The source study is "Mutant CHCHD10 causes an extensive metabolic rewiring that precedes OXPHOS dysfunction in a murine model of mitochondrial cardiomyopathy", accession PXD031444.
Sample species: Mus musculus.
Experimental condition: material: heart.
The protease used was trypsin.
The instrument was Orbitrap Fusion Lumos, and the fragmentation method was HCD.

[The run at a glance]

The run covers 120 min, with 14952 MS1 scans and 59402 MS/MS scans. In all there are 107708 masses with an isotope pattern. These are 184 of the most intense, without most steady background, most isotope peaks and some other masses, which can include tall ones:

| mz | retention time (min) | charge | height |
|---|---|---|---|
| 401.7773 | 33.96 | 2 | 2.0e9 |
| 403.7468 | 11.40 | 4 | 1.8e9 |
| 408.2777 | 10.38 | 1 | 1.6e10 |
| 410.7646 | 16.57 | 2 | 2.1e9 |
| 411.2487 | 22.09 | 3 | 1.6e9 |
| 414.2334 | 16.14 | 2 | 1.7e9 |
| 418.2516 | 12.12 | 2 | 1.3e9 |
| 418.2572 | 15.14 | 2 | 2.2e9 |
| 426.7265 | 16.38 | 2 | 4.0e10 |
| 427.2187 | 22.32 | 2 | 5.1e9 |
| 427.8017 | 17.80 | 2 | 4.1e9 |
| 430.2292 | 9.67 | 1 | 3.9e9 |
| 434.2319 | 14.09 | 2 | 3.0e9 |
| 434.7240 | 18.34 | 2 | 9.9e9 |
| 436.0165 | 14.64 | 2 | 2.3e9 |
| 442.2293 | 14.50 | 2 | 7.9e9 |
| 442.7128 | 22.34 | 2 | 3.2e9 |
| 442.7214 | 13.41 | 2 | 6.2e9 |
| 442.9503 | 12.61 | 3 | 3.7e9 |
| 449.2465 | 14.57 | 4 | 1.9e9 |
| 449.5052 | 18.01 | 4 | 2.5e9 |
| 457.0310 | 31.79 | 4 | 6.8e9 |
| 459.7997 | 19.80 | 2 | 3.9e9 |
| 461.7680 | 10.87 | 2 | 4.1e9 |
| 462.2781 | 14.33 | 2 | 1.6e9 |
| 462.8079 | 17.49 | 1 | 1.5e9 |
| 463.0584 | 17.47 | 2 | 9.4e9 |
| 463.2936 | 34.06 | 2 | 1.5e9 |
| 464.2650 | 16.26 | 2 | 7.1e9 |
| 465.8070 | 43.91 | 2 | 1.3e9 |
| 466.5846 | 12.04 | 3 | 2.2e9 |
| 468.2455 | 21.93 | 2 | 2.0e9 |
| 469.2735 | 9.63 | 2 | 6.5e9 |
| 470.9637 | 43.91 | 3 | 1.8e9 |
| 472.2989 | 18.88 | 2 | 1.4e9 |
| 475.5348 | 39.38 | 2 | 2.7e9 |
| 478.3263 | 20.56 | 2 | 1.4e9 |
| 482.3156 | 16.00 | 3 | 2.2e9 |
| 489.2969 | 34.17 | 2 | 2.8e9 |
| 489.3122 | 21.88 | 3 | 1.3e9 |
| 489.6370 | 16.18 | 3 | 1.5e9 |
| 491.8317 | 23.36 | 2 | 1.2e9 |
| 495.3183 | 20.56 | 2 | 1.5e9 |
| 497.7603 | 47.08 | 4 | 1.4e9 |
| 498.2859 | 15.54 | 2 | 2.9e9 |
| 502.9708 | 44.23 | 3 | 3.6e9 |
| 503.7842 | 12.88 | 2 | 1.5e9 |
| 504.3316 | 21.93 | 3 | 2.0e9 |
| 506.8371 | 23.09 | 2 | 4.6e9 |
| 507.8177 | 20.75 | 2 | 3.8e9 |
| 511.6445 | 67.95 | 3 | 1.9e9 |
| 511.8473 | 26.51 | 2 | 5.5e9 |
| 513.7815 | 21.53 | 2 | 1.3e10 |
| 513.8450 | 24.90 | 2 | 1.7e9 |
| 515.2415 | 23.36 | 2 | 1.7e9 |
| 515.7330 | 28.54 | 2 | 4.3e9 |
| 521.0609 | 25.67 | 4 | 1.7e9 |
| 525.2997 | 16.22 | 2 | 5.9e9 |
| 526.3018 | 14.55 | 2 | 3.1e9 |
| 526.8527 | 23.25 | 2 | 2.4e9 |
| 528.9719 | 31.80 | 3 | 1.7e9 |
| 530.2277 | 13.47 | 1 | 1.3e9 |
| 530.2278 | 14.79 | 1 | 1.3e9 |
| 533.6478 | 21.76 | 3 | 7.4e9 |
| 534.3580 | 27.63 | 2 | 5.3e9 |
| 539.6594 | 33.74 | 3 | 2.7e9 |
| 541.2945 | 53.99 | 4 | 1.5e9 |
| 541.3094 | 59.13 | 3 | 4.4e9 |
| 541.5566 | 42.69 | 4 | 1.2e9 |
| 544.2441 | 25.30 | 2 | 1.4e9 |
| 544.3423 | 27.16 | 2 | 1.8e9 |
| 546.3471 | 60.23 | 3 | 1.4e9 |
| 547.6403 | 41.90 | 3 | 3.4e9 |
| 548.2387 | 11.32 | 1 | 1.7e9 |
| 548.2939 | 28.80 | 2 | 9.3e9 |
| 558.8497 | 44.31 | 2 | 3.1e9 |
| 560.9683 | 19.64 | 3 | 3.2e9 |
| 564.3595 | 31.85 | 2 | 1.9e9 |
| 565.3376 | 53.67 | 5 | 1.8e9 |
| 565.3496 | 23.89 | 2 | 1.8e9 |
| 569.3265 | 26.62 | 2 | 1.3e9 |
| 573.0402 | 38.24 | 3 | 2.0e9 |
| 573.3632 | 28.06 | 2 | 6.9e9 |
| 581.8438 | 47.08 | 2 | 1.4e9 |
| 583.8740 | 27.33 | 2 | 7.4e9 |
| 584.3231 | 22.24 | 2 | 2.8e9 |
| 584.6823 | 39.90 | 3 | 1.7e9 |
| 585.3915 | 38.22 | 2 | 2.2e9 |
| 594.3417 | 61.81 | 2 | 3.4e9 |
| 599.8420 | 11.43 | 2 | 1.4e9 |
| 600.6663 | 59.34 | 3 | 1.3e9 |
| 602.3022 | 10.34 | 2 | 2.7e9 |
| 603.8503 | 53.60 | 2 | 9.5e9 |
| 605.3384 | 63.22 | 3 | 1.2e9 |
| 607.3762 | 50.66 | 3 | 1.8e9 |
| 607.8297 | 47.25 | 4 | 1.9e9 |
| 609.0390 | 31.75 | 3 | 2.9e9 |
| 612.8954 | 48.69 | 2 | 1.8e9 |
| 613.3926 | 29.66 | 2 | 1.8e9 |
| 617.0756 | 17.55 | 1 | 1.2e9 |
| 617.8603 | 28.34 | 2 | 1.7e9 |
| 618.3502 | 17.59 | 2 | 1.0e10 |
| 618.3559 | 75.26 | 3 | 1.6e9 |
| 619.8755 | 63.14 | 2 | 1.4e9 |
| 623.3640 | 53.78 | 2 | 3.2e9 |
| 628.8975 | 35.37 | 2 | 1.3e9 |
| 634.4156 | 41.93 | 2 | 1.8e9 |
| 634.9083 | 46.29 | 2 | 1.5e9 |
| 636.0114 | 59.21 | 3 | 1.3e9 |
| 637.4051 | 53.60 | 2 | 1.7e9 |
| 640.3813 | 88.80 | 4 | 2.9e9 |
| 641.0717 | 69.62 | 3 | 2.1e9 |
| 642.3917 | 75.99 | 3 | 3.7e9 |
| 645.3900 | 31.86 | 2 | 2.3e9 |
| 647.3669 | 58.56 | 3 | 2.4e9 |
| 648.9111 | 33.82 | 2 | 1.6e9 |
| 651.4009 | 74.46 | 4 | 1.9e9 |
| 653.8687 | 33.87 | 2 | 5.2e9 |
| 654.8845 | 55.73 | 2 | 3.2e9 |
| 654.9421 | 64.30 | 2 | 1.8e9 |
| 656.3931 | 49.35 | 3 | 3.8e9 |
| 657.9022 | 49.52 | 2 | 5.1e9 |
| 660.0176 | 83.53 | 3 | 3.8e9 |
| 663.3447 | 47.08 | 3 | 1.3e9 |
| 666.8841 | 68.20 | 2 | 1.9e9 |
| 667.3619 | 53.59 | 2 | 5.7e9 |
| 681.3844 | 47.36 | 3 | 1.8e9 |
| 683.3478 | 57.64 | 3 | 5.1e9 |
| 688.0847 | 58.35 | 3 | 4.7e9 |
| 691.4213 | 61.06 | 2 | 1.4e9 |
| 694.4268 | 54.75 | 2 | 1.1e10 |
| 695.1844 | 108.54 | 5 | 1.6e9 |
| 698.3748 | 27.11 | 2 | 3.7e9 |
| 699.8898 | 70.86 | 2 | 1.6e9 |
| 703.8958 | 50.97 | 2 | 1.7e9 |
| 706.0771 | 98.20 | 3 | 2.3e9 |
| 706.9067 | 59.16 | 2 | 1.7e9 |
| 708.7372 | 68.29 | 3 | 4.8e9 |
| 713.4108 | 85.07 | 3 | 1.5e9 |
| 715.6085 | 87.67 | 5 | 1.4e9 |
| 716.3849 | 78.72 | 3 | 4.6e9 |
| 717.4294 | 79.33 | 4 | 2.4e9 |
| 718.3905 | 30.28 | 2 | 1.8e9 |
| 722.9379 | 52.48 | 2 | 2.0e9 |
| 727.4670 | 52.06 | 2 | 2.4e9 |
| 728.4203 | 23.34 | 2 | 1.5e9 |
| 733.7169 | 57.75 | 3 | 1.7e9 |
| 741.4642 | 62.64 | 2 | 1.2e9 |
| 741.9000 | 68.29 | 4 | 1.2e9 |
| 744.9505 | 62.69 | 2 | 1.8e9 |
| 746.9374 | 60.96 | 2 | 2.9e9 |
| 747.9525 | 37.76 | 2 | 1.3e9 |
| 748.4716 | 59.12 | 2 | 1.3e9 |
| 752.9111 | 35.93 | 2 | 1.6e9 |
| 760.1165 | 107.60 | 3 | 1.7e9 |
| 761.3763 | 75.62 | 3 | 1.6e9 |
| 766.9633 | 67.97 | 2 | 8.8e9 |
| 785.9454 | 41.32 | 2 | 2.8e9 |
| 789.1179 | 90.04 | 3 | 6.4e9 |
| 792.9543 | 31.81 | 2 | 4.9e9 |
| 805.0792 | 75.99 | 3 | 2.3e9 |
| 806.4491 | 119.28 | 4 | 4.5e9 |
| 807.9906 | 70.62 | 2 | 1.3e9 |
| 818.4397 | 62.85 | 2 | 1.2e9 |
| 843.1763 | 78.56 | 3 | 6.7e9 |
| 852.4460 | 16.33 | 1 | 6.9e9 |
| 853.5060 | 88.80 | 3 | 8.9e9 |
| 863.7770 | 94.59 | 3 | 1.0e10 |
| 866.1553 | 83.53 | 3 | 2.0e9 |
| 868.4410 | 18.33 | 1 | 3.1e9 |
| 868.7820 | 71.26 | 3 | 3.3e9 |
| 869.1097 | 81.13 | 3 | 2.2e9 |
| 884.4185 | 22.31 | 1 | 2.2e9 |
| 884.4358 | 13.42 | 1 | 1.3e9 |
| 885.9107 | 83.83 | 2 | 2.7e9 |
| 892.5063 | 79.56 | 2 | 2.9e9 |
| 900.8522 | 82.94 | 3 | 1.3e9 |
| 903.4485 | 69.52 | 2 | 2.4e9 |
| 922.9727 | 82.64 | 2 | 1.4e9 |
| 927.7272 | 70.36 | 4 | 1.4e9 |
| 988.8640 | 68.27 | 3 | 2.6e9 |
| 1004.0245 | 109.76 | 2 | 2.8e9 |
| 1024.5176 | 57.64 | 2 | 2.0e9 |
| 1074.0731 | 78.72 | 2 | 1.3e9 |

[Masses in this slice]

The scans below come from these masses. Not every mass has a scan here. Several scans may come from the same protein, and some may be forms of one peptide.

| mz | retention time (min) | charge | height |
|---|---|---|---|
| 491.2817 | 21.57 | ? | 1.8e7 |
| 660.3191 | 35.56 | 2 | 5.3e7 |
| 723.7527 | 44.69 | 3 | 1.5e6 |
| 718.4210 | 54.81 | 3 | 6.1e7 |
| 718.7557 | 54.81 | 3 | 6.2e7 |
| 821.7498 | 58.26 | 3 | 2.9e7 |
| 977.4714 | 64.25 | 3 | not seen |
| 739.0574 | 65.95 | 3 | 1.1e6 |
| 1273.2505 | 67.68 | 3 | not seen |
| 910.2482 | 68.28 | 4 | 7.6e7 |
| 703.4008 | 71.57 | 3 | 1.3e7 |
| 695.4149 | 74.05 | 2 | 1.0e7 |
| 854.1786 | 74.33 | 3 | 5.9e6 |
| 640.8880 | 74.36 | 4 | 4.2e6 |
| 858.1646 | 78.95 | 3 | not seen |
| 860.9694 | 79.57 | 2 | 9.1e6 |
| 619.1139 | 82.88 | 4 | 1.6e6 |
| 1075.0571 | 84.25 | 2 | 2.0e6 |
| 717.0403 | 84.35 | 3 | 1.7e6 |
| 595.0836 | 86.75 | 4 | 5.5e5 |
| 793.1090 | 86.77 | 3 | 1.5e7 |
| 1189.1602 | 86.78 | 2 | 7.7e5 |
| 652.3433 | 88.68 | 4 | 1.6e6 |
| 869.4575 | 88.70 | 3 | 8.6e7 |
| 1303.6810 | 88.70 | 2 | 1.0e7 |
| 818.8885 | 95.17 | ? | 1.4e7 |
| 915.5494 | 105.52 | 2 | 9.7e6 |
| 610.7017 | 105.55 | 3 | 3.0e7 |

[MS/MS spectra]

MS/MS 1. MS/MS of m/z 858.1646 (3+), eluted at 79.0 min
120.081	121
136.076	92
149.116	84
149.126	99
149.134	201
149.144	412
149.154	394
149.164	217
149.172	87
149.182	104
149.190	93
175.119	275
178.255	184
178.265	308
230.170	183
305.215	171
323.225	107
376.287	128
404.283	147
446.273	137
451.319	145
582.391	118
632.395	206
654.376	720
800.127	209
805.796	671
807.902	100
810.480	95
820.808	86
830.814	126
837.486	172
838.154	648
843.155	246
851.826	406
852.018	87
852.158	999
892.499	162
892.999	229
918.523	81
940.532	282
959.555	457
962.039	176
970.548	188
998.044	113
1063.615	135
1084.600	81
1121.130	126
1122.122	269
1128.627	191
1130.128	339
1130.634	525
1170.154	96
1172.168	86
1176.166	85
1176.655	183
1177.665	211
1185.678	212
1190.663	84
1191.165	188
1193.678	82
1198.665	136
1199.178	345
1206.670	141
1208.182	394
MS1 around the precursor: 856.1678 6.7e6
Peak labels: no ion series assigned
Best match: unassigned

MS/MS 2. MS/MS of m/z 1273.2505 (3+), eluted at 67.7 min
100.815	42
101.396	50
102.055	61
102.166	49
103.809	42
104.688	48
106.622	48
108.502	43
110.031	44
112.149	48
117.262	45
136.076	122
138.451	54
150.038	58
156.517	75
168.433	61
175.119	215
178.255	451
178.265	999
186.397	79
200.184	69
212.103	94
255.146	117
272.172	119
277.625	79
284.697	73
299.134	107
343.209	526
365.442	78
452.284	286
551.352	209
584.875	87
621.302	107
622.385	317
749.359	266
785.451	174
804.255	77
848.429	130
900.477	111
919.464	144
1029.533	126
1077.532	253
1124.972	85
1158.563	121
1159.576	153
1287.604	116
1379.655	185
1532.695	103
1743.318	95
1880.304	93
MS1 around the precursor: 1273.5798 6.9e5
Peak labels:
ion	m/z
y1 +R	175.119
y2 +P	272.172
y3 +A	343.209
y5 +YD	621.302
y7 +GA	749.359
y8 +V	848.429
y9 +A	919.464
y11 +GT	1077.532
y15	1379.655
b1 +[TMTpro]-F	452.284
b2 +V	551.352
b3 +A	622.385
b4 +Y	785.451
b5 +D	900.477
b6 +E	1029.533
b7 +E	1158.563
b8 +E	1287.604
y2-NH3	255.146
internal PN	212.103
internal PNS	299.134
imm E	102.055
imm Y	136.076
Best match: [TMTpro]-FVAYDEEEEDYGPAGPNSYSGSAGTAVGAYDAPR picked at isotope +1
Conf.: 95%
Source protein: Afadin (Afdn, Q9QZQ1)

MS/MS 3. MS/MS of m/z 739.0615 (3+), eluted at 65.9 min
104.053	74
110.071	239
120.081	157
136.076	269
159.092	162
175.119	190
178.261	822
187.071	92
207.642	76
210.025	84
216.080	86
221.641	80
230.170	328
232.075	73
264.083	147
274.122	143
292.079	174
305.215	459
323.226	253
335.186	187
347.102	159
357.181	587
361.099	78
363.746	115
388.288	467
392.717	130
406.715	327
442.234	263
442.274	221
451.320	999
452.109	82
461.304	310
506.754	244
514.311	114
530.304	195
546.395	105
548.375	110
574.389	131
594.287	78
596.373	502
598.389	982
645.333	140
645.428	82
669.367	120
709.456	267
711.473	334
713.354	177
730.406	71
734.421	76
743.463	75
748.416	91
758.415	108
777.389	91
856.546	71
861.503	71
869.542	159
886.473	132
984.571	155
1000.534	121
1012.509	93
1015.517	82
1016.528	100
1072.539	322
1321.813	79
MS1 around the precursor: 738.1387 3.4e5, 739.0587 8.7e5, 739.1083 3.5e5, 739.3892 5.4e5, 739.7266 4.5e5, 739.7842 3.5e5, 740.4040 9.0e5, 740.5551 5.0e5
Peak labels:
ion	m/z
y1 +K[TMTpro]	451.320
y2 +F	598.389
y3 +L	711.473
y5 +GT	869.542
y6 +D	984.571
b2 +YK[TMTpro]	596.373
b3 +L	709.456
b5 +C[Carbamidomethyl]M	1000.534
internal C[Carbamidomethyl]AD	347.102
internal C[Carbamidomethyl]MC[Carbamidomethyl]	452.109
imm M	104.053
imm F	120.081
imm Y	136.076
cleaved tag	305.215
Best match: YK[TMTpro]LC[Carbamidomethyl]MC[Carbamidomethyl]ADGTLFK[TMTpro]
Conf.: 99%
Source protein: Beta-sarcoglycan (Sgcb, P82349)

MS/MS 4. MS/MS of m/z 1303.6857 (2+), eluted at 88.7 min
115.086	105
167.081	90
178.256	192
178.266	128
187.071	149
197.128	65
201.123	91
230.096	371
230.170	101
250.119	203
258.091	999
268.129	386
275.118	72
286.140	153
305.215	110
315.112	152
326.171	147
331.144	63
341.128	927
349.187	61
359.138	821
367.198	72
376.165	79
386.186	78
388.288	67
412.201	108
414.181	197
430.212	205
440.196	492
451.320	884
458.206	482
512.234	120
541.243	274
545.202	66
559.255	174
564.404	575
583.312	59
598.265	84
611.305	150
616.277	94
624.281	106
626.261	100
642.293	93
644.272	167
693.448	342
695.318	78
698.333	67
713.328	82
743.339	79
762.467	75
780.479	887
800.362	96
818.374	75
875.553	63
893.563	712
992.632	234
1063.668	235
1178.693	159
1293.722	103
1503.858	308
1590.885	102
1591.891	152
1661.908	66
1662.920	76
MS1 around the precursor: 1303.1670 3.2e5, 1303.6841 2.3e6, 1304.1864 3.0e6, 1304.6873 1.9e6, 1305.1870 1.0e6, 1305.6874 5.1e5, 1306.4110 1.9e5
Peak labels:
ion	m/z
y1 +K[TMTpro]	451.320
y2 +L	564.404
y3 +E	693.448
y4 +S	780.479
y5 +L	893.563
y6 +V	992.632
y7 +A	1063.668
y8 +D	1178.693
y9 +D	1293.722
y11 +PL	1503.858
y12 +S	1590.885
b2 +GE	187.071
b3 +V	286.140
b6 +PC[Carbamidomethyl]T	644.272
b7 +V	743.339
y4-H2O	762.467
y5-H2O	875.553
b3-H2O	268.129
b6-H2O	626.261
a6	616.277
internal VP	197.128
internal TV	201.123
internal PC[Carbamidomethyl]-CO	230.096
internal PC[Carbamidomethyl]	258.091
internal EVP	326.171
internal PC[Carbamidomethyl]T-H2O	341.128
internal PC[Carbamidomethyl]T	359.138
internal VPC[Carbamidomethyl]T	458.206
internal PLDDA	512.234
internal PC[Carbamidomethyl]TVT	559.255
internal PLDDAV	611.305
cleaved tag	305.215
y12+i	1591.891
Best match: GEVPC[Carbamidomethyl]TVTTASPLDDAVLSELK[TMTpro]
Conf.: 99%
Source protein: ATP synthase peripheral stalk subunit OSCP, mitochondrial (Atp5po, Q9DB20)

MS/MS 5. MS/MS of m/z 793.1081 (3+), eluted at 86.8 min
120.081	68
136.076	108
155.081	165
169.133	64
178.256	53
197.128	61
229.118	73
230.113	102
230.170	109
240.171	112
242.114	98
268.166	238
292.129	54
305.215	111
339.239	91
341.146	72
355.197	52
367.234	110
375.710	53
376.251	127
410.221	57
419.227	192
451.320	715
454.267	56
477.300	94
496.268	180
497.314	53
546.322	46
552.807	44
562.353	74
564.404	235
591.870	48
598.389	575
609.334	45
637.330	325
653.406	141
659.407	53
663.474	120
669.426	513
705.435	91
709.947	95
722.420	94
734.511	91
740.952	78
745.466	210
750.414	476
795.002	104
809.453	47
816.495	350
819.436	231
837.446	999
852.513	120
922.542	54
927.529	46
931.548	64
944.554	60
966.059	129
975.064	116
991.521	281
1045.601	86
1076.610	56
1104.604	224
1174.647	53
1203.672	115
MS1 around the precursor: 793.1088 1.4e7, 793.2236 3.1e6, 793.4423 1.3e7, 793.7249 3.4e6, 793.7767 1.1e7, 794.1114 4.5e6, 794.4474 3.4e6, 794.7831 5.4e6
Peak labels:
ion	m/z
y1 +K[TMTpro]	451.320
y2 +F	598.389
y3 +A	669.426
y4 +F	816.495
y5 +Q	944.554
y6 +T	1045.601
y7 +E	1174.647
b1 +[TMTpro]-A	376.251
b2 +T	477.300
b3 +C[Carbamidomethyl]	637.330
b4 +I	750.414
b5 +S	837.446
b7 +PG	991.521
b8 +L	1104.604
b9 +V	1203.672
y5-NH3	927.529
b5-H2O	819.436
a3	609.334
a4	722.420
a5	809.453
a8	1076.610
internal PG	155.081
internal VE	229.118
internal TQ	230.113
internal SPG	242.114
internal PGL	268.166
internal ISPG	355.197
internal PGLV	367.234
imm F	120.081
cleaved tag	305.215
Best match: [TMTpro]-ATC[Carbamidomethyl]ISPGLVETQFAFK[TMTpro]
Conf.: 99%
Source protein: Dehydrogenase/reductase SDR family member 11 (Dhrs11, Q3U0B3)

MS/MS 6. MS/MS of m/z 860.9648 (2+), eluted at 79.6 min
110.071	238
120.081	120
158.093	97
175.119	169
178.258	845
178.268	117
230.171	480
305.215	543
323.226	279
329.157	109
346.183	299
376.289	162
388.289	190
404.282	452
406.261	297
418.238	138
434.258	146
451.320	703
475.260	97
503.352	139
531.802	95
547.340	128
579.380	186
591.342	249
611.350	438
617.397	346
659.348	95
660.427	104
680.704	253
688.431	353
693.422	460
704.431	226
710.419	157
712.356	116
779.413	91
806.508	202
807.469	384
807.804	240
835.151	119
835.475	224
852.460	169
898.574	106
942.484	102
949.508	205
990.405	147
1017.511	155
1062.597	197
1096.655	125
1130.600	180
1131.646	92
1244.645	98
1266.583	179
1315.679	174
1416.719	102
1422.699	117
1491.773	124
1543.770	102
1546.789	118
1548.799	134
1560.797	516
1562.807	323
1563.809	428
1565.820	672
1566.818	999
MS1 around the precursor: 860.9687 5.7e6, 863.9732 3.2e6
Peak labels:
ion	m/z
y1 +R	175.119
y3 +NG	346.183
y6 +LAE	659.348
y9 +MNL	1017.511
y10 +L	1130.600
y11 +N	1244.645
y12 +A	1315.679
b1 +[TMTpro]-T	406.261
b3 +AN	591.342
b4 +L	704.431
b5 +M	835.475
b6 +N	949.508
b7 +L	1062.597
y1-NH3	158.093
y3-NH3	329.157
a5	807.469
parent-NH3²⁺	852.460
cleaved tag	305.215
Best match: [TMTpro]-TANLMNLLAENGR
Conf.: 90%
Source protein: ATP synthase peripheral stalk subunit OSCP, mitochondrial (Atp5po, Q9DB20)

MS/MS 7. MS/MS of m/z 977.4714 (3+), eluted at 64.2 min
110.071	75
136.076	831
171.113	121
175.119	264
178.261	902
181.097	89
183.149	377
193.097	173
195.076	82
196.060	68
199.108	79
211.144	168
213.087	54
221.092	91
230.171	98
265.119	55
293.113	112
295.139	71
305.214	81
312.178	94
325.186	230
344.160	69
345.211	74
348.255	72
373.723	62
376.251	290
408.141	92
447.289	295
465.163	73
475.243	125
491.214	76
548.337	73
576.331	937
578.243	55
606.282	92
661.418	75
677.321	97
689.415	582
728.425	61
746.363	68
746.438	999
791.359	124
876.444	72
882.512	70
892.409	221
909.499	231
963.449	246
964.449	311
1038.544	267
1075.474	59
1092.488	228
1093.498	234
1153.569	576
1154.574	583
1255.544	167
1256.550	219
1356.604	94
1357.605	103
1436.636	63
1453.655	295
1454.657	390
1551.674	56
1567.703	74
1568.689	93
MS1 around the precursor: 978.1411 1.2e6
Peak labels:
ion	m/z
y1 +R	175.119
y2 +H	312.178
y3 +Y	475.243
y4 +M	606.282
y5 +A	677.321
y6 +N	791.359
y7 +T	892.409
y8 +A	963.449
y9 +E	1092.488
y10 +Y	1255.544
y11 +T	1356.604
y12 +P	1453.655
y13 +N	1567.703
b1 +[TMTpro]-A	376.251
b2 +A	447.289
b3 +E	576.331
b4 +I	689.415
b5 +G	746.438
b6 +Y	909.499
b7 +E	1038.544
b8 +D	1153.569
y12-NH3	1436.636
b5-H2O	728.425
a1	348.255
a3	548.337
a4	661.418
internal IG	171.113
internal PT-H2O	181.097
internal PI-CO	183.149
internal GY-CO	193.097
internal PT	199.108
internal PI	211.144
internal DP	213.087
internal GY	221.092
internal TY	265.119
internal YE	293.113
internal PIN	325.186
internal YED	408.141
internal GYED	465.163
internal PTYE	491.214
imm H	110.071
imm Y	136.076
cleaved tag	305.214
y9+i	1093.498
b8+i	1154.574
y10+i	1256.550
y11+i	1357.605
y12+i	1454.657
Best match: [TMTpro]-AAEIGYEDPINPTYEATNAMYHR
Conf.: 99%
Source protein: Proline dehydrogenase 1, mitochondrial (Prodh, Q9WU79)

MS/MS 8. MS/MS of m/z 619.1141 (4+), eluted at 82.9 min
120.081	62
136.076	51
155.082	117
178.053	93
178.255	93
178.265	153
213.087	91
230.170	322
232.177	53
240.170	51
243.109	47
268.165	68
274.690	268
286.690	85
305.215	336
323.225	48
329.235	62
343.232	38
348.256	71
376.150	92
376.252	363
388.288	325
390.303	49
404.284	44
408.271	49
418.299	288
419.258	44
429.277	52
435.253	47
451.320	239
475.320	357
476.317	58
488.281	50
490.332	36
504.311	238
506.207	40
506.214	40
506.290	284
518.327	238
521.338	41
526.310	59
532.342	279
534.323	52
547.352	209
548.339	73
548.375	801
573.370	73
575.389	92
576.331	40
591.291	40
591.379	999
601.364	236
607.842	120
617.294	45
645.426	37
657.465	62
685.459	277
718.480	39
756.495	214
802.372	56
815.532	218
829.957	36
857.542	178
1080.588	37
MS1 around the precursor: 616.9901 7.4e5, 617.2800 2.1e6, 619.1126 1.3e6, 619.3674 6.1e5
Peak labels:
ion	m/z
y1 +K[TMTpro]	451.320
y2 +P	548.375
y2²⁺	274.690
y4 +GL	718.480
y5 +P	815.532
y5²⁺	408.271
b1 +[TMTpro]-I	418.299
b2 +G	475.320
b4 +PI	685.459
b5 +A	756.495
b6 +T	857.542
a1	390.303
a4	657.465
internal GPI	268.165
internal PDY	376.150
internal PDYIQ	617.294
imm Y	136.076
cleaved tag	305.215
Best match: [TMTpro]-IGPIATPDYIQNAPGLPK[TMTpro]
Conf.: 99%
Source protein: Acetyl-coenzyme A synthetase, cytoplasmic (Acss2, Q9QXG4)

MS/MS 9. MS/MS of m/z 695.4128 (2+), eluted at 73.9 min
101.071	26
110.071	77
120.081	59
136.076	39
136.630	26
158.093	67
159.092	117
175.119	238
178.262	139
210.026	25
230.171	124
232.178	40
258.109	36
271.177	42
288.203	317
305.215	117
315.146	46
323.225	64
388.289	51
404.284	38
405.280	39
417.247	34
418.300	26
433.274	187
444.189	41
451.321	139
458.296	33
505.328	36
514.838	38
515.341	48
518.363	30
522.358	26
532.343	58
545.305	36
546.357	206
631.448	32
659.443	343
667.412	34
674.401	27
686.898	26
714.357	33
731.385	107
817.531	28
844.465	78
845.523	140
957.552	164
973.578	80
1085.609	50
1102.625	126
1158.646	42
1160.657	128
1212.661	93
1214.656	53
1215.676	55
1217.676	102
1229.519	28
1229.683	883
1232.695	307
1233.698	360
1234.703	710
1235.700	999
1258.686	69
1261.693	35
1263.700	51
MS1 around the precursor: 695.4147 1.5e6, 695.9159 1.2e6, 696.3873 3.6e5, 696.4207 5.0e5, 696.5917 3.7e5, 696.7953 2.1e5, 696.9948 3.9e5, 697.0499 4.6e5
Peak labels:
ion	m/z
y1 +R	175.119
y2 +L	288.203
y3 +E	417.247
y4 +Q	545.305
y5 +W	731.385
y6 +L	844.465
y7 +L	957.552
b1 +[TMTpro]-Q	433.274
b2 +L	546.357
b3 +L	659.443
b4 +W	845.523
b5 +Q	973.578
b6 +E	1102.625
y1-NH3	158.093
y2-NH3	271.177
y5-NH3	714.357
a1	405.280
a2	518.363
a3	631.448
a4	817.531
parent-NH3²⁺	686.898
internal WQE	444.189
imm Q	101.071
imm W	159.092
cleaved tag	305.215
Best match: [TMTpro]-QLLWQELR
Conf.: 99%
Source protein: Proline dehydrogenase 1, mitochondrial (Prodh, Q9WU79)

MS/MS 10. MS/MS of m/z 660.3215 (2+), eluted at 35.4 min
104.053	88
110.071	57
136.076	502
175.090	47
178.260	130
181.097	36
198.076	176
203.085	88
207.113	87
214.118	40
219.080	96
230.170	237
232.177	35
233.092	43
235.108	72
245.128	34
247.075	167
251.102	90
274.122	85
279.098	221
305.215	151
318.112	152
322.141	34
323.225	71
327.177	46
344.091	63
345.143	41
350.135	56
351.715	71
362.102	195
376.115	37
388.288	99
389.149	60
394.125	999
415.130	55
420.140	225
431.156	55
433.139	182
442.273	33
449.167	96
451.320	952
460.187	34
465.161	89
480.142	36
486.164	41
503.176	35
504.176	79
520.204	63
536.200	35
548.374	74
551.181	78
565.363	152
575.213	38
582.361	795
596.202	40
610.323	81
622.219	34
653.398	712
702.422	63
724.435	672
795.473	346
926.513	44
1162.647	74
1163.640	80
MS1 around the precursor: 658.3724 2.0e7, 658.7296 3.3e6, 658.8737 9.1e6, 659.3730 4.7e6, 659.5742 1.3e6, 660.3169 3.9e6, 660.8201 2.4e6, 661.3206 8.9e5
Peak labels:
ion	m/z
y1 +K[TMTpro]	451.320
y2 +M	582.361
y3 +A	653.398
y4 +A	724.435
y5 +A	795.473
y6 +M	926.513
b2 +YD	279.098
b3 +D	394.125
b5 +MA	596.202
b3-H2O	376.115
a2	251.102
internal MA-CO	175.090
internal MA	203.085
internal AAA	214.118
internal DM-CO	219.080
internal DM	247.075
internal MAA	274.122
internal DMA	318.112
internal DDM	362.102
internal DMAA	389.149
internal DDMA	433.139
imm M	104.053
imm Y	136.076
cleaved tag	305.215
Best match: YDDMAAAMK[TMTpro]
Conf.: 99%
Source protein: 14-3-3 protein beta/alpha (Ywhab, Q9CQV8) (or a close relative)

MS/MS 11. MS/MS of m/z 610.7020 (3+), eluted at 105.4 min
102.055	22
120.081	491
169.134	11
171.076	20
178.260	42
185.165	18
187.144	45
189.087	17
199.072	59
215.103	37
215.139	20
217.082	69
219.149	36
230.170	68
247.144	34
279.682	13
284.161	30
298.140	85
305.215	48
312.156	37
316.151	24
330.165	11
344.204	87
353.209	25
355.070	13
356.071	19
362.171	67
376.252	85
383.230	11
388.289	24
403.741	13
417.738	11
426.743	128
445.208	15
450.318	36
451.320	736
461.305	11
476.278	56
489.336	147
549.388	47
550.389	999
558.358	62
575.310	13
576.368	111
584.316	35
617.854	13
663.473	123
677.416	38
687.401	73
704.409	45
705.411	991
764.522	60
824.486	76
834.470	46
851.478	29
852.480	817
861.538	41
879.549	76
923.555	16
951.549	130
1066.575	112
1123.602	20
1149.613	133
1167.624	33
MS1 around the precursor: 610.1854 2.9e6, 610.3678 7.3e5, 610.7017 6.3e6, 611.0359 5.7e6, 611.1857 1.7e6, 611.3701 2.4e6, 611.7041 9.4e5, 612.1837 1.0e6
Peak labels:
ion	m/z
y1 +K[TMTpro]	451.320
y2 +V	550.389
y3 +L	663.473
y4 +T	764.522
y5 +D	879.549
b1 +[TMTpro]-A	376.252
b2 +L	489.336
b3 +S	576.368
b4 +E	705.411
b5 +F	852.480
b6 +V	951.549
b7 +D	1066.575
b8 +T	1167.624
y5-H2O	861.538
b3-H2O	558.358
b4-H2O	687.401
b5-H2O	834.470
b8-H2O	1149.613
a4	677.416
a5	824.486
a6	923.555
internal TL-CO	187.144
internal SE-CO	189.087
internal SE-H2O	199.072
internal VD	215.103
internal TL	215.139
internal SE	217.082
internal FV-CO	219.149
internal FV	247.144
internal VDT-H2O	298.140
internal LSE-H2O	312.156
internal VDT	316.151
internal LSE	330.165
internal FVD	362.171
imm E	102.055
imm F	120.081
cleaved tag	305.215
Best match: [TMTpro]-ALSEFVDTLVK[TMTpro]
Conf.: 99%
Source protein: [Pyruvate dehydrogenase (acetyl-transferring)] kinase isozyme 4, mitochondrial (Pdk4, O70571)

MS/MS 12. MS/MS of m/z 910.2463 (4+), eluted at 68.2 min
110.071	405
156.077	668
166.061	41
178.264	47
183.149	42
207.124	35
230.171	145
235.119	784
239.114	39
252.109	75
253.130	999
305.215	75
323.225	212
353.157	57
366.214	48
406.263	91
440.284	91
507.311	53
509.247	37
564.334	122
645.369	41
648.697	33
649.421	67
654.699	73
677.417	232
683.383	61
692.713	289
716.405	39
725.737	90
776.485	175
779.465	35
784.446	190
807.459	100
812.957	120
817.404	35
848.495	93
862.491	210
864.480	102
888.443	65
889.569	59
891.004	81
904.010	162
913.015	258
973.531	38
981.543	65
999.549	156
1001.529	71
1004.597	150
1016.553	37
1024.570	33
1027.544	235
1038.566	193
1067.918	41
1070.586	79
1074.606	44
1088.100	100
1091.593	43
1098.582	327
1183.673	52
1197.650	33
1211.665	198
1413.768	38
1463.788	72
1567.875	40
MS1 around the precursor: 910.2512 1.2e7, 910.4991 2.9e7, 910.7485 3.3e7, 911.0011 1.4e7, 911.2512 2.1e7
Peak labels:
ion	m/z
y6	999.549
y11²⁺	812.957
y13²⁺ +LS	913.015
b6	981.543
b8 +VM	1211.665
b23²⁺	1463.788
y13-H2O²⁺	904.010
a1	440.284
cleaved tag	305.215
Best match: [TMTpro]-YVPYGPVMEVLPYLSRRALENSSIM[Oxidation]K[TMTpro] picked at isotope +1
Conf.: 30%
Source protein: Proline dehydrogenase 1, mitochondrial (Prodh, Q9WU79), if the peptide is right

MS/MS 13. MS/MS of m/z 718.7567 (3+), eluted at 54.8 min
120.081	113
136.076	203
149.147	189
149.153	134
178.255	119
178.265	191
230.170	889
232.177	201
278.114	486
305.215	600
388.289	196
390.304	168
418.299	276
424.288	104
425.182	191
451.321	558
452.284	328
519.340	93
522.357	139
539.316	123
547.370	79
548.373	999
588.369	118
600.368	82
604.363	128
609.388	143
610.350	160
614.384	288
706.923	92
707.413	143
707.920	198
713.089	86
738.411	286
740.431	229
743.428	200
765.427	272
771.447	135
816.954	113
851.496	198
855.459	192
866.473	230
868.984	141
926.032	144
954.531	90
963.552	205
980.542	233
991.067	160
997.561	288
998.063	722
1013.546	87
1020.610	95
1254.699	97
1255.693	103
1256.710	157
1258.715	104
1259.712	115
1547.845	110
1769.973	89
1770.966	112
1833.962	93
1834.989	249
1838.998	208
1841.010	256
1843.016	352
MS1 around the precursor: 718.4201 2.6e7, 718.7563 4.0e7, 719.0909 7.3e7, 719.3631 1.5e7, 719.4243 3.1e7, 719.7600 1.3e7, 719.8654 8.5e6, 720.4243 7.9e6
Peak labels:
ion	m/z
y1 +K[TMTpro]	451.321
y2 +A	522.357
y3 +S	609.388
y4 +M	740.431
y5 +D	855.459
y6 +V	954.531
b1 +[TMTpro]-I	418.299
b3 +GE	604.363
b5²⁺ +K[TMTpro]Y	600.368
b7²⁺ +VD	707.413
a1	390.304
imm Y	136.076
cleaved tag	305.215
b7²⁺+i	707.920
Best match: [TMTpro]-IGEK[TMTpro]YVDMSAK[TMTpro] picked at isotope +1
Conf.: 99%
Source protein: ATP synthase peripheral stalk subunit OSCP, mitochondrial (Atp5po, Q9DB20)

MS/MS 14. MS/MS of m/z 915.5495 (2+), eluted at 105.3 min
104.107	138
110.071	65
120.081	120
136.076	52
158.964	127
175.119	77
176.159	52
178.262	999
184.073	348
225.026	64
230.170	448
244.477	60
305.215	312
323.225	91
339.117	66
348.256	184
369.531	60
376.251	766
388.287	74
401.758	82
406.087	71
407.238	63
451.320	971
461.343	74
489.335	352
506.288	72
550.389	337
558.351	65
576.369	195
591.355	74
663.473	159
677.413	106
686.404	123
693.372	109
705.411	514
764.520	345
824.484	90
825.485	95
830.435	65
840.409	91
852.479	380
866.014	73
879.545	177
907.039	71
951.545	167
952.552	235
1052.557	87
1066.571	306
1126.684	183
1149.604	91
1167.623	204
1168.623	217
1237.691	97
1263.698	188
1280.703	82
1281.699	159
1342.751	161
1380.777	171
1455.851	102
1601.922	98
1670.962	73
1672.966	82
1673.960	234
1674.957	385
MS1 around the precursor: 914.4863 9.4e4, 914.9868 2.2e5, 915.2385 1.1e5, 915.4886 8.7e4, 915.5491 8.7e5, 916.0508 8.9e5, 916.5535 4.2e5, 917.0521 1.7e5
The same neutral mass as scan 11, in a different charge state and at about the same time. The peaks in common include scan 11's b6, b7, b8, y1, y2, y3, y4 and y5.
Peak labels:
ion	m/z
y1 +K[TMTpro]	451.320
y2 +V	550.389
y3 +L	663.473
y4 +T	764.520
y5 +D	879.545
b1 +[TMTpro]-A	376.251
b2 +L	489.335
b3 +S	576.369
b4 +E	705.411
b5 +F	852.479
b6 +V	951.545
b7 +D	1066.571
b8 +T	1167.623
b9 +L	1280.703
y8-NH3	1237.691
b3-H2O	558.351
b8-H2O	1149.604
a1	348.256
a2	461.343
a4	677.413
a5	824.484
parent-NH3²⁺	907.039
imm F	120.081
cleaved tag	305.215
a5+i	825.485
b8+i	1168.623
Best match: [TMTpro]-ALSEFVDTLVK[TMTpro]
Conf.: 99%
Source protein: [Pyruvate dehydrogenase (acetyl-transferring)] kinase isozyme 4, mitochondrial (Pdk4, O70571)

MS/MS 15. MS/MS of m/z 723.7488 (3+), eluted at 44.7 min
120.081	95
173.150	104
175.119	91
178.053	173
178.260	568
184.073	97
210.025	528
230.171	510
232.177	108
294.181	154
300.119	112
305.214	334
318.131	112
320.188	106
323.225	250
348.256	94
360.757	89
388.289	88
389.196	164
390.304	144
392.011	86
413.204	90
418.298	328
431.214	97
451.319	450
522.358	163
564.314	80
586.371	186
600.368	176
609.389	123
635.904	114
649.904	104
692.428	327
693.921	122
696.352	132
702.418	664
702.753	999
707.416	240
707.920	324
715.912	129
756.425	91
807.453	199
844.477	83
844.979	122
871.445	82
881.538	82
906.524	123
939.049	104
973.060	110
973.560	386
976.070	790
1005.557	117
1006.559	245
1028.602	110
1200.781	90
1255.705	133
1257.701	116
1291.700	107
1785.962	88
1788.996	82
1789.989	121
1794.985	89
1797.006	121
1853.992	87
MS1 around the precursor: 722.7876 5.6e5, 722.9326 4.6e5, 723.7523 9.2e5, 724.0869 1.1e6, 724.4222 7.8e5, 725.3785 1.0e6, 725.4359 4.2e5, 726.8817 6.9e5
Peak labels:
ion	m/z
y1 +K[TMTpro]	451.319
y2 +A	522.358
y3 +S	609.389
y4 +M[Oxidation]	756.425
y5 +D	871.445
b1 +[TMTpro]-I	418.298
b5²⁺	600.368
b6²⁺ +V	649.904
b7²⁺ +D	707.416
y4-CH4SO	692.428
y5-CH4SO	807.453
y6-CH4SO	906.524
a1	390.304
parent-CH4SO³⁺	702.418
cleaved tag	305.214
parent-CH4SO³⁺+i	702.753
b7²⁺+i	707.920
Best match: [TMTpro]-IGEK[TMTpro]YVDM[Oxidation]SAK[TMTpro]
Conf.: 90%
Source protein: ATP synthase peripheral stalk subunit OSCP, mitochondrial (Atp5po, Q9DB20)

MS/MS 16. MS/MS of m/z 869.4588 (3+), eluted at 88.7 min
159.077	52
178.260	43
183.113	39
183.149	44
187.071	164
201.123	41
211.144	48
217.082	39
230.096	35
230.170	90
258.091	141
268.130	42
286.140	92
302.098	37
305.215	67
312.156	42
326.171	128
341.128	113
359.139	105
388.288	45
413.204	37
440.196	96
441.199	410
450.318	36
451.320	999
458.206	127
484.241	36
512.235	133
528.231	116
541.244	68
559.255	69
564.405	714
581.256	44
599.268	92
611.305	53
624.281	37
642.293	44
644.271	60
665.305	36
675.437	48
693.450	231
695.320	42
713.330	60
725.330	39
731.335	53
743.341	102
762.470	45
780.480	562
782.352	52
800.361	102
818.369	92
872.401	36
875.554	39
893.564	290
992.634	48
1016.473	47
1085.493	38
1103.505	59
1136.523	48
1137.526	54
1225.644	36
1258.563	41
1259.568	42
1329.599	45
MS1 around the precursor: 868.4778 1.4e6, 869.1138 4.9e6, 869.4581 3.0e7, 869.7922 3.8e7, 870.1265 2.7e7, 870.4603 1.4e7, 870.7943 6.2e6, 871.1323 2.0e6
Same neutral mass as scan 4, in a different charge state and at about the same time. Shared peaks include scan 4's b6, b7, y1, y2, y3, y4, y5 and y6.
Peak labels:
ion	m/z
y1 +K[TMTpro]	451.320
y2 +L	564.405
y3 +E	693.450
y4 +S	780.480
y5 +L	893.564
y6 +V	992.634
b2 +GE	187.071
b3 +V	286.140
b6 +PC[Carbamidomethyl]T	644.271
b7 +V	743.341
b10 +TTA	1016.473
b11 +S	1103.505
y3-H2O	675.437
y4-H2O	762.470
y5-H2O	875.554
b3-H2O	268.130
b7-H2O	725.330
b11-H2O	1085.493
a2	159.077
internal TV-H2O	183.113
internal PL-CO	183.149
internal TV	201.123
internal PL	211.144
internal SE	217.082
internal PC[Carbamidomethyl]-CO	230.096
internal PC[Carbamidomethyl]	258.091
internal DDA	302.098
internal EVP	326.171
internal PC[Carbamidomethyl]T-H2O	341.128
internal PC[Carbamidomethyl]T	359.139
internal SPLD	413.204
internal PLDD	441.199
internal VPC[Carbamidomethyl]T	458.206
internal PLDDA	512.235
internal PC[Carbamidomethyl]TVT	559.255
internal PLDDAV	611.305
cleaved tag	305.215
Best match: GEVPC[Carbamidomethyl]TVTTASPLDDAVLSELK[TMTpro]
Conf.: 99%
Source protein: ATP synthase peripheral stalk subunit OSCP, mitochondrial (Atp5po, Q9DB20)

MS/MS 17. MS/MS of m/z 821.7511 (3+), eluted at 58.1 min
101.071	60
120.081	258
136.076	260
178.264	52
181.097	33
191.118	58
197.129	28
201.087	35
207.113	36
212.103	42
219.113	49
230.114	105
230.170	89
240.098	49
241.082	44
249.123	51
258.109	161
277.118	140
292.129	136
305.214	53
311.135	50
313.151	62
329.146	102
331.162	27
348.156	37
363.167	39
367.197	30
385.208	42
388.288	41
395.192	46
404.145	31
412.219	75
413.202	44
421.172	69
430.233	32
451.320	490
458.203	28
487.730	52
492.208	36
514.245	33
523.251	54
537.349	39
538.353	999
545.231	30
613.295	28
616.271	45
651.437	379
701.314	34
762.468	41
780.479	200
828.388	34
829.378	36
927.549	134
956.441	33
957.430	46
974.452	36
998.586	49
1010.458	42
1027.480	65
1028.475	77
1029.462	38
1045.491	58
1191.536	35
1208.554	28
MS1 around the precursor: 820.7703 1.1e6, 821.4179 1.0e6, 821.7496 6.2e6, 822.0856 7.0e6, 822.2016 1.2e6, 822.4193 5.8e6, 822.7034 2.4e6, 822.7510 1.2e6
Peak labels:
ion	m/z
y1 +K[TMTpro]	451.320
y2 +S	538.353
y3 +I	651.437
y4 +E	780.479
y5 +F	927.549
y6 +A	998.586
b2 +QT	230.114
b3 +T	331.162
b4 +V	430.233
b9	974.452
b10 +A	1045.491
b11 +Y	1208.554
y4-H2O	762.468
b2-H2O	212.103
b3-H2O	313.151
b4-H2O	412.219
b4-NH3	413.202
b6-H2O	613.295
b7-NH3	701.314
b8-H2O	828.388
b9-H2O	956.441
b9-NH3	957.430
b10-H2O	1027.480
b10-NH3	1028.475
b11-NH3	1191.536
a1	101.071
internal AF-CO	191.118
internal EA	201.087
internal AF	219.113
internal QE-H2O	240.098
internal FE-CO	249.123
internal QE	258.109
internal FE	277.118
internal YQ	292.129
internal QEA-H2O	311.135
internal QEA	329.146
internal EAF	348.156
internal QAY	363.167
internal YQE	421.172
internal NSQQ	458.203
internal AYQE	492.208
imm F	120.081
imm Y	136.076
cleaved tag	305.214
Best match: QTTVSNSQQAYQEAFEISK[TMTpro]
Conf.: 99%
Source protein: 14-3-3 protein beta/alpha (Ywhab, Q9CQV8)

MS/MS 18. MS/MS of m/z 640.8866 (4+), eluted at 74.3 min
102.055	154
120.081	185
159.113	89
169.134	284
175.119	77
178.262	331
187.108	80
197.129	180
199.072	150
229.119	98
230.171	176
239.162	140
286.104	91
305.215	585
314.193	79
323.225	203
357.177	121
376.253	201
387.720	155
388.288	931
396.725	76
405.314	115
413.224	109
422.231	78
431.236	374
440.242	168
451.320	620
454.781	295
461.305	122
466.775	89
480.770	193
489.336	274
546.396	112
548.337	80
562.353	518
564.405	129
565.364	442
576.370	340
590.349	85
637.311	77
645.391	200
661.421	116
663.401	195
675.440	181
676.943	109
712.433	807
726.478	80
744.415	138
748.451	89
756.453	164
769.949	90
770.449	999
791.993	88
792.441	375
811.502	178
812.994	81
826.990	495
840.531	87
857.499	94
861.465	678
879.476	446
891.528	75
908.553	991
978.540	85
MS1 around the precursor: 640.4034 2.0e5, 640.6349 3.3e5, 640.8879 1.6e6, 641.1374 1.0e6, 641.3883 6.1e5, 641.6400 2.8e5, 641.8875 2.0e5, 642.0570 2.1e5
Peak labels:
ion	m/z
y1 +K[TMTpro]	451.320
y2 +N	565.364
y3 +F	712.433
y4 +V	811.502
y5 +P	908.553
y5²⁺	454.781
y8²⁺ +EK[TMTpro]L	791.993
b1 +[TMTpro]-A	376.253
b2 +L	489.336
b3 +S	576.370
b4 +S	663.401
b5 +E	792.441
b6 +S	879.476
b7 +V	978.540
b9²⁺ +EK[TMTpro]	770.449
b10²⁺ +L	826.990
y2-NH3	548.337
y5-NH3	891.528
b4-H2O	645.391
b6-H2O	861.465
internal SV-CO	159.113
internal PV-CO	169.134
internal SV	187.108
internal PV	197.129
internal VE	229.119
internal K[TMTpro]L	546.396
internal EK[TMTpro]	562.353
internal VEK[TMTpro]	661.421
internal EK[TMTpro]L	675.440
internal SVEK[TMTpro]	748.451
imm E	102.055
imm F	120.081
cleaved tag	305.215
Best match: [TMTpro]-ALSSESVEK[TMTpro]LPVFNK[TMTpro]
Conf.: 99%
Source protein: [Pyruvate dehydrogenase (acetyl-transferring)] kinase isozyme 4, mitochondrial (Pdk4, O70571)

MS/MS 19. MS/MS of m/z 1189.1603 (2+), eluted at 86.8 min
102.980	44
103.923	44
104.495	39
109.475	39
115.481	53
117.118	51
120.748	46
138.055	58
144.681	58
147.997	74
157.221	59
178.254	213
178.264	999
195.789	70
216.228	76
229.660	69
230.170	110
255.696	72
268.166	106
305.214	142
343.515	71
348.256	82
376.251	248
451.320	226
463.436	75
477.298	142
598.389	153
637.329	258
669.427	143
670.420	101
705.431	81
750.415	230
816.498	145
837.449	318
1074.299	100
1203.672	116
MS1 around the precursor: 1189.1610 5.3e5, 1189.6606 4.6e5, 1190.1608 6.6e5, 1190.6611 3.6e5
The same neutral mass as scan 5, at another charge and at about the same time. The peaks in common include scan 5's b3, b4, b5, b9, y1, y2, y3 and y4.
Peak labels:
ion	m/z
y1 +K[TMTpro]	451.320
y2 +F	598.389
y3 +A	669.427
y4 +F	816.498
b1 +[TMTpro]-A	376.251
b2 +T	477.298
b3 +C[Carbamidomethyl]	637.329
b4 +I	750.415
b5 +S	837.449
b9	1203.672
a1	348.256
internal PGL	268.166
cleaved tag	305.214
Best match: [TMTpro]-ATC[Carbamidomethyl]ISPGLVETQFAFK[TMTpro]
Conf.: 99%
Source protein: Dehydrogenase/reductase SDR family member 11 (Dhrs11, Q3U0B3)

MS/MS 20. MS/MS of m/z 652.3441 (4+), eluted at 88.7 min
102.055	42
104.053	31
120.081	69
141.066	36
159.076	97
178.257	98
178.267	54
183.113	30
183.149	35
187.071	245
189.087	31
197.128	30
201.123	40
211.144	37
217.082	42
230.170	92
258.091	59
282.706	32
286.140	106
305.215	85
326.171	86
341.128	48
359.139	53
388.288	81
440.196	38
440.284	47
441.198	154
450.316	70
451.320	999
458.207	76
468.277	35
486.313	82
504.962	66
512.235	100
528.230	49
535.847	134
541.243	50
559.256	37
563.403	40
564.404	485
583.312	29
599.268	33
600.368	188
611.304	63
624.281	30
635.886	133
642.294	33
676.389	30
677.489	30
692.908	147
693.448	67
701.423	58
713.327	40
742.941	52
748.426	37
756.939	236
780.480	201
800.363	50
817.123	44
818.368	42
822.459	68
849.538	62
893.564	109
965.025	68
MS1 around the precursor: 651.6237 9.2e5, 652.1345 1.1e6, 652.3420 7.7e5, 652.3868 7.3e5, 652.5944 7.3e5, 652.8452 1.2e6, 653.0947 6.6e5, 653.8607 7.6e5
Same neutral mass as scan 16, at another charge and at about the same time. Shared peaks include that scan's b2, b3, y1, y2, y3, y4 and y5.
Peak labels:
ion	m/z
y1 +K[TMTpro]	451.320
y2 +L	564.404
y2²⁺	282.706
y3 +E	693.448
y4 +S	780.480
y5 +L	893.564
b2 +GE	187.071
b3 +V	286.140
y13-H2O²⁺	822.459
a2	159.076
internal TV-H2O	183.113
internal PL-CO	183.149
internal SE-CO	189.087
internal VP	197.128
internal TV	201.123
internal PL	211.144
internal SE	217.082
internal PC[Carbamidomethyl]	258.091
internal EVP	326.171
internal PC[Carbamidomethyl]T-H2O	341.128
internal PC[Carbamidomethyl]T	359.139
internal PLDD	441.198
internal VPC[Carbamidomethyl]T	458.207
internal PLDDA	512.235
internal PC[Carbamidomethyl]TVT	559.256
internal PLDDAV	611.304
imm E	102.055
cleaved tag	305.215
Best match: GEVPC[Carbamidomethyl]TVTTASPLDDAVLSELK[TMTpro]
Conf.: 90%
Source protein: ATP synthase peripheral stalk subunit OSCP, mitochondrial (Atp5po, Q9DB20)

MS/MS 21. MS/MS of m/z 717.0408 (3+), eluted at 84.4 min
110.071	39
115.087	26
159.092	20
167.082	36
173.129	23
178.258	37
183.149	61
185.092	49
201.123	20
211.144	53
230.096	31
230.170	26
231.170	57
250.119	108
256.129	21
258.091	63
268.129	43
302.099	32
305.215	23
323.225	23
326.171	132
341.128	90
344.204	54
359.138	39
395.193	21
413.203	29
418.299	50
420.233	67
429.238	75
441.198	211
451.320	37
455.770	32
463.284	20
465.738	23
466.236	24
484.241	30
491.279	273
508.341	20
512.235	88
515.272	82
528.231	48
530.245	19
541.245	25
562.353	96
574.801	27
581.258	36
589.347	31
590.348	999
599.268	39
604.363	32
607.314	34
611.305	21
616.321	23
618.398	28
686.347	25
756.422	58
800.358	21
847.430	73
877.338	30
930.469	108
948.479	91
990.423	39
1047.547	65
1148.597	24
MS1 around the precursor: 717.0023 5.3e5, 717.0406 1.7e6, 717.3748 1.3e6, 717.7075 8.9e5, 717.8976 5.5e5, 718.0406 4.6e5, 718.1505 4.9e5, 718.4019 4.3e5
Peak labels:
ion	m/z
y2 +VL	231.170
b2 +[TMTpro]-GE	491.279
b3 +V	590.348
b5 +PC[Carbamidomethyl]	847.430
b6 +T	948.479
b7 +V	1047.547
b8 +T	1148.597
b6-H2O	930.469
a2	463.284
a3	562.353
internal SP-H2O	167.082
internal TV-CO	173.129
internal PL-CO	183.149
internal SP	185.092
internal TV	201.123
internal PL	211.144
internal PC[Carbamidomethyl]-CO	230.096
internal ASP	256.129
internal PC[Carbamidomethyl]	258.091
internal DDA	302.099
internal EVP	326.171
internal PC[Carbamidomethyl]T-H2O	341.128
internal PC[Carbamidomethyl]T	359.138
internal SPLD	413.203
internal PLDD	441.198
internal PLDDA	512.235
internal PLDDAV	611.305
cleaved tag	305.215
Best match: [TMTpro]-GEVPC[Carbamidomethyl]TVTTASPLDDAVL
Conf.: 90%
Source protein: ATP synthase peripheral stalk subunit OSCP, mitochondrial (Atp5po, Q9DB20)

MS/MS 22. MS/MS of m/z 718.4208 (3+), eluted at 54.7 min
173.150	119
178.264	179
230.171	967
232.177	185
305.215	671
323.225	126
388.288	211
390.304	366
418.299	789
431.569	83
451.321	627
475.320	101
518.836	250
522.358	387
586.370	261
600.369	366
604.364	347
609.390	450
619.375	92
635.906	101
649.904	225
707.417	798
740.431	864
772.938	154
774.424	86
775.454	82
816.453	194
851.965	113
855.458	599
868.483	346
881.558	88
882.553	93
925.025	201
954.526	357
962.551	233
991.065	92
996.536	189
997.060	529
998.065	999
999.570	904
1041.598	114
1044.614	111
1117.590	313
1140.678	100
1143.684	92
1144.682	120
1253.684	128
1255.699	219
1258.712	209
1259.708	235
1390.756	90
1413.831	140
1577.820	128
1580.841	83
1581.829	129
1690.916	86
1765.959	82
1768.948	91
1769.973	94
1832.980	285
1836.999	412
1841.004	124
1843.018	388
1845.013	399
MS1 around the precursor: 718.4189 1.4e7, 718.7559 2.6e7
Compared with scan 15, this peptide measures about 15.98 Da lighter. The peaks in common include that scan's b1, b5²⁺, b6²⁺, b7²⁺, y1, y2 and y3. Moved by the same mass: scan 15's y4 to 740.431, y5 to 855.458.
Peak labels:
ion	m/z
y1 +K[TMTpro]	451.321
y2 +A	522.358
y3 +S	609.390
y4 +M	740.431
y5 +D	855.458
y6 +V	954.526
y7 +Y	1117.590
y8²⁺ +K[TMTpro]	775.454
y10²⁺ +GE	868.483
b1 +[TMTpro]-I	418.299
b2 +G	475.320
b3 +E	604.364
b4²⁺ +K[TMTpro]	518.836
b5²⁺ +Y	600.369
b6²⁺ +V	649.904
b7 +D	1413.831
b7²⁺	707.417
b8²⁺ +M	772.938
b9²⁺ +S	816.453
b10²⁺ +A	851.965
a1	390.304
internal GEK[TMTpro]	619.375
cleaved tag	305.215
Best match: [TMTpro]-IGEK[TMTpro]YVDMSAK[TMTpro]
Conf.: 99%
Source protein: ATP synthase peripheral stalk subunit OSCP, mitochondrial (Atp5po, Q9DB20)

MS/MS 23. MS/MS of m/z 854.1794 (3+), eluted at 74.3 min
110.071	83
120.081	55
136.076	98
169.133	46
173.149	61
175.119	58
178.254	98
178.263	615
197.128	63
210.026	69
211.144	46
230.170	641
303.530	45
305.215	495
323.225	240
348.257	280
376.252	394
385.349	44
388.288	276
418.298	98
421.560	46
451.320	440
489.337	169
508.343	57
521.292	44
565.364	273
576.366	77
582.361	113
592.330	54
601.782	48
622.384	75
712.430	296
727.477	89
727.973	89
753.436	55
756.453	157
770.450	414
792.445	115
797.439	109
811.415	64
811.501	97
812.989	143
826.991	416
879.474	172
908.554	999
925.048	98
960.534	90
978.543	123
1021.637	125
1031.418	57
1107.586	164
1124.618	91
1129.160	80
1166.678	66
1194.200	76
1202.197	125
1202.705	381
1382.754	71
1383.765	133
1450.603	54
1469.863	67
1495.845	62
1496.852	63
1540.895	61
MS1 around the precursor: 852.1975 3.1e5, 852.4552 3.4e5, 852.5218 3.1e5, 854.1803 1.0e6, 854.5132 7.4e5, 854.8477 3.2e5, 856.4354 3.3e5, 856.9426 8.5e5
Same neutral mass as scan 18, at another charge and at about the same time. Shared peaks include scan 18's b7, b9²⁺, b10²⁺, y1, y2, y3, y4 and y5.
Peak labels:
ion	m/z
y1 +K[TMTpro]	451.320
y2 +N	565.364
y3 +F	712.430
y4 +V	811.501
y5 +P	908.554
y6 +L	1021.637
y7²⁺ +K[TMTpro]	727.477
b1 +[TMTpro]-A	376.252
b2 +L	489.337
b3 +S	576.366
b5 +SE	792.445
b6 +S	879.474
b7 +V	978.543
b8 +E	1107.586
b9²⁺ +K[TMTpro]	770.450
b10²⁺ +L	826.991
b12²⁺ +PV	925.048
b7-H2O	960.534
a1	348.257
internal PV-CO	169.133
internal PV	197.128
internal LP	211.144
imm F	120.081
cleaved tag	305.215
y7²⁺+i	727.973
Best match: [TMTpro]-ALSSESVEK[TMTpro]LPVFNK[TMTpro]
Conf.: 99%
Source protein: [Pyruvate dehydrogenase (acetyl-transferring)] kinase isozyme 4, mitochondrial (Pdk4, O70571)

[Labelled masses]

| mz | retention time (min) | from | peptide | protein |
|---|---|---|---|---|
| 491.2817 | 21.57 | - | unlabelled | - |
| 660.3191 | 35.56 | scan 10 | YDDMAAAMK[TMTpro] | Ywhab (or a close relative) |
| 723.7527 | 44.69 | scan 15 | [TMTpro]-IGEK[TMTpro]YVDM[Oxidation]SAK[TMTpro] | Atp5po |
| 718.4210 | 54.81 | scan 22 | [TMTpro]-IGEK[TMTpro]YVDMSAK[TMTpro] | Atp5po |
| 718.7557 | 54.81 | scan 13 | [TMTpro]-IGEK[TMTpro]YVDMSAK[TMTpro] picked at isotope +1 | Atp5po |
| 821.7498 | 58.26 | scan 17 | QTTVSNSQQAYQEAFEISK[TMTpro] | Ywhab |
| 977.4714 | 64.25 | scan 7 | [TMTpro]-AAEIGYEDPINPTYEATNAMYHR | Prodh |
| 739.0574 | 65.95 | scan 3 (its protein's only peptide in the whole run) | YK[TMTpro]LC[Carbamidomethyl]MC[Carbamidomethyl]ADGTLFK[TMTpro] | Sgcb (rests on one peptide) |
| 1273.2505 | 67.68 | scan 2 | [TMTpro]-FVAYDEEEEDYGPAGPNSYSGSAGTAVGAYDAPR picked at isotope +1 | Afdn |
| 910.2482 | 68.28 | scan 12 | [TMTpro]-YVPYGPVMEVLPYLSRRALENSSIM[Oxidation]K[TMTpro] picked at isotope +1 (only a guess) | Prodh, if the peptide is right |
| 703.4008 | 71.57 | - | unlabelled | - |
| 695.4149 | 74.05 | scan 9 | [TMTpro]-QLLWQELR | Prodh |
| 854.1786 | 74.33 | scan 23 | [TMTpro]-ALSSESVEK[TMTpro]LPVFNK[TMTpro] | Pdk4 |
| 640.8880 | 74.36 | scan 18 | [TMTpro]-ALSSESVEK[TMTpro]LPVFNK[TMTpro] | Pdk4 |
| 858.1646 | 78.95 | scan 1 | unlabelled | - |
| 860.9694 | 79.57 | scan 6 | [TMTpro]-TANLMNLLAENGR | Atp5po |
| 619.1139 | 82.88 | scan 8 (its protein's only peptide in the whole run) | [TMTpro]-IGPIATPDYIQNAPGLPK[TMTpro] | Acss2 (rests on one peptide) |
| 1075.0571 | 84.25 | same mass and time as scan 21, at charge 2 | [TMTpro]-GEVPC[Carbamidomethyl]TVTTASPLDDAVL | Atp5po |
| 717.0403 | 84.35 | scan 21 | [TMTpro]-GEVPC[Carbamidomethyl]TVTTASPLDDAVL | Atp5po |
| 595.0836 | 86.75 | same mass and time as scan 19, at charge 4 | [TMTpro]-ATC[Carbamidomethyl]ISPGLVETQFAFK[TMTpro] | Dhrs11 |
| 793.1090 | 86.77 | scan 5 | [TMTpro]-ATC[Carbamidomethyl]ISPGLVETQFAFK[TMTpro] | Dhrs11 |
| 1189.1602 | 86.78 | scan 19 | [TMTpro]-ATC[Carbamidomethyl]ISPGLVETQFAFK[TMTpro] | Dhrs11 |
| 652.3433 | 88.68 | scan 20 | GEVPC[Carbamidomethyl]TVTTASPLDDAVLSELK[TMTpro] | Atp5po |
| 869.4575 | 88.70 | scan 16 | GEVPC[Carbamidomethyl]TVTTASPLDDAVLSELK[TMTpro] | Atp5po |
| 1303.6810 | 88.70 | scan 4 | GEVPC[Carbamidomethyl]TVTTASPLDDAVLSELK[TMTpro] | Atp5po |
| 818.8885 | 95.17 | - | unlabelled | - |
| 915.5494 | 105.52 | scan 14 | [TMTpro]-ALSEFVDTLVK[TMTpro] | Pdk4 |
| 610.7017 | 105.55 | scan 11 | [TMTpro]-ALSEFVDTLVK[TMTpro] | Pdk4 |

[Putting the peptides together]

- Scans 4, 6, 13, 15, 16, 20, 21 and 22: 4 peptides of ATP synthase peripheral stalk subunit OSCP, mitochondrial (Atp5po, Q9DB20). These scans cover residues 105-117, 137-158 and 189-199 of its 213 residues.
- Scans 7 and 9: 2 peptides of Proline dehydrogenase 1, mitochondrial (Prodh, Q9WU79). These scans cover residues 453-475 and 579-586 of its 599 residues. Scan 12 may belong here too.
- Scans 10 and 17: 2 peptides of 14-3-3 protein beta/alpha (Ywhab, Q9CQV8). These scans cover residues 21-29 and 141-159 of its 246 residues. 1 of the peptides could also come from a close relative.
- Scans 11, 14, 18 and 23: 2 peptides of [Pyruvate dehydrogenase (acetyl-transferring)] kinase isozyme 4, mitochondrial (Pdk4, O70571). These scans cover residues 112-122 and 366-380 of its 412 residues.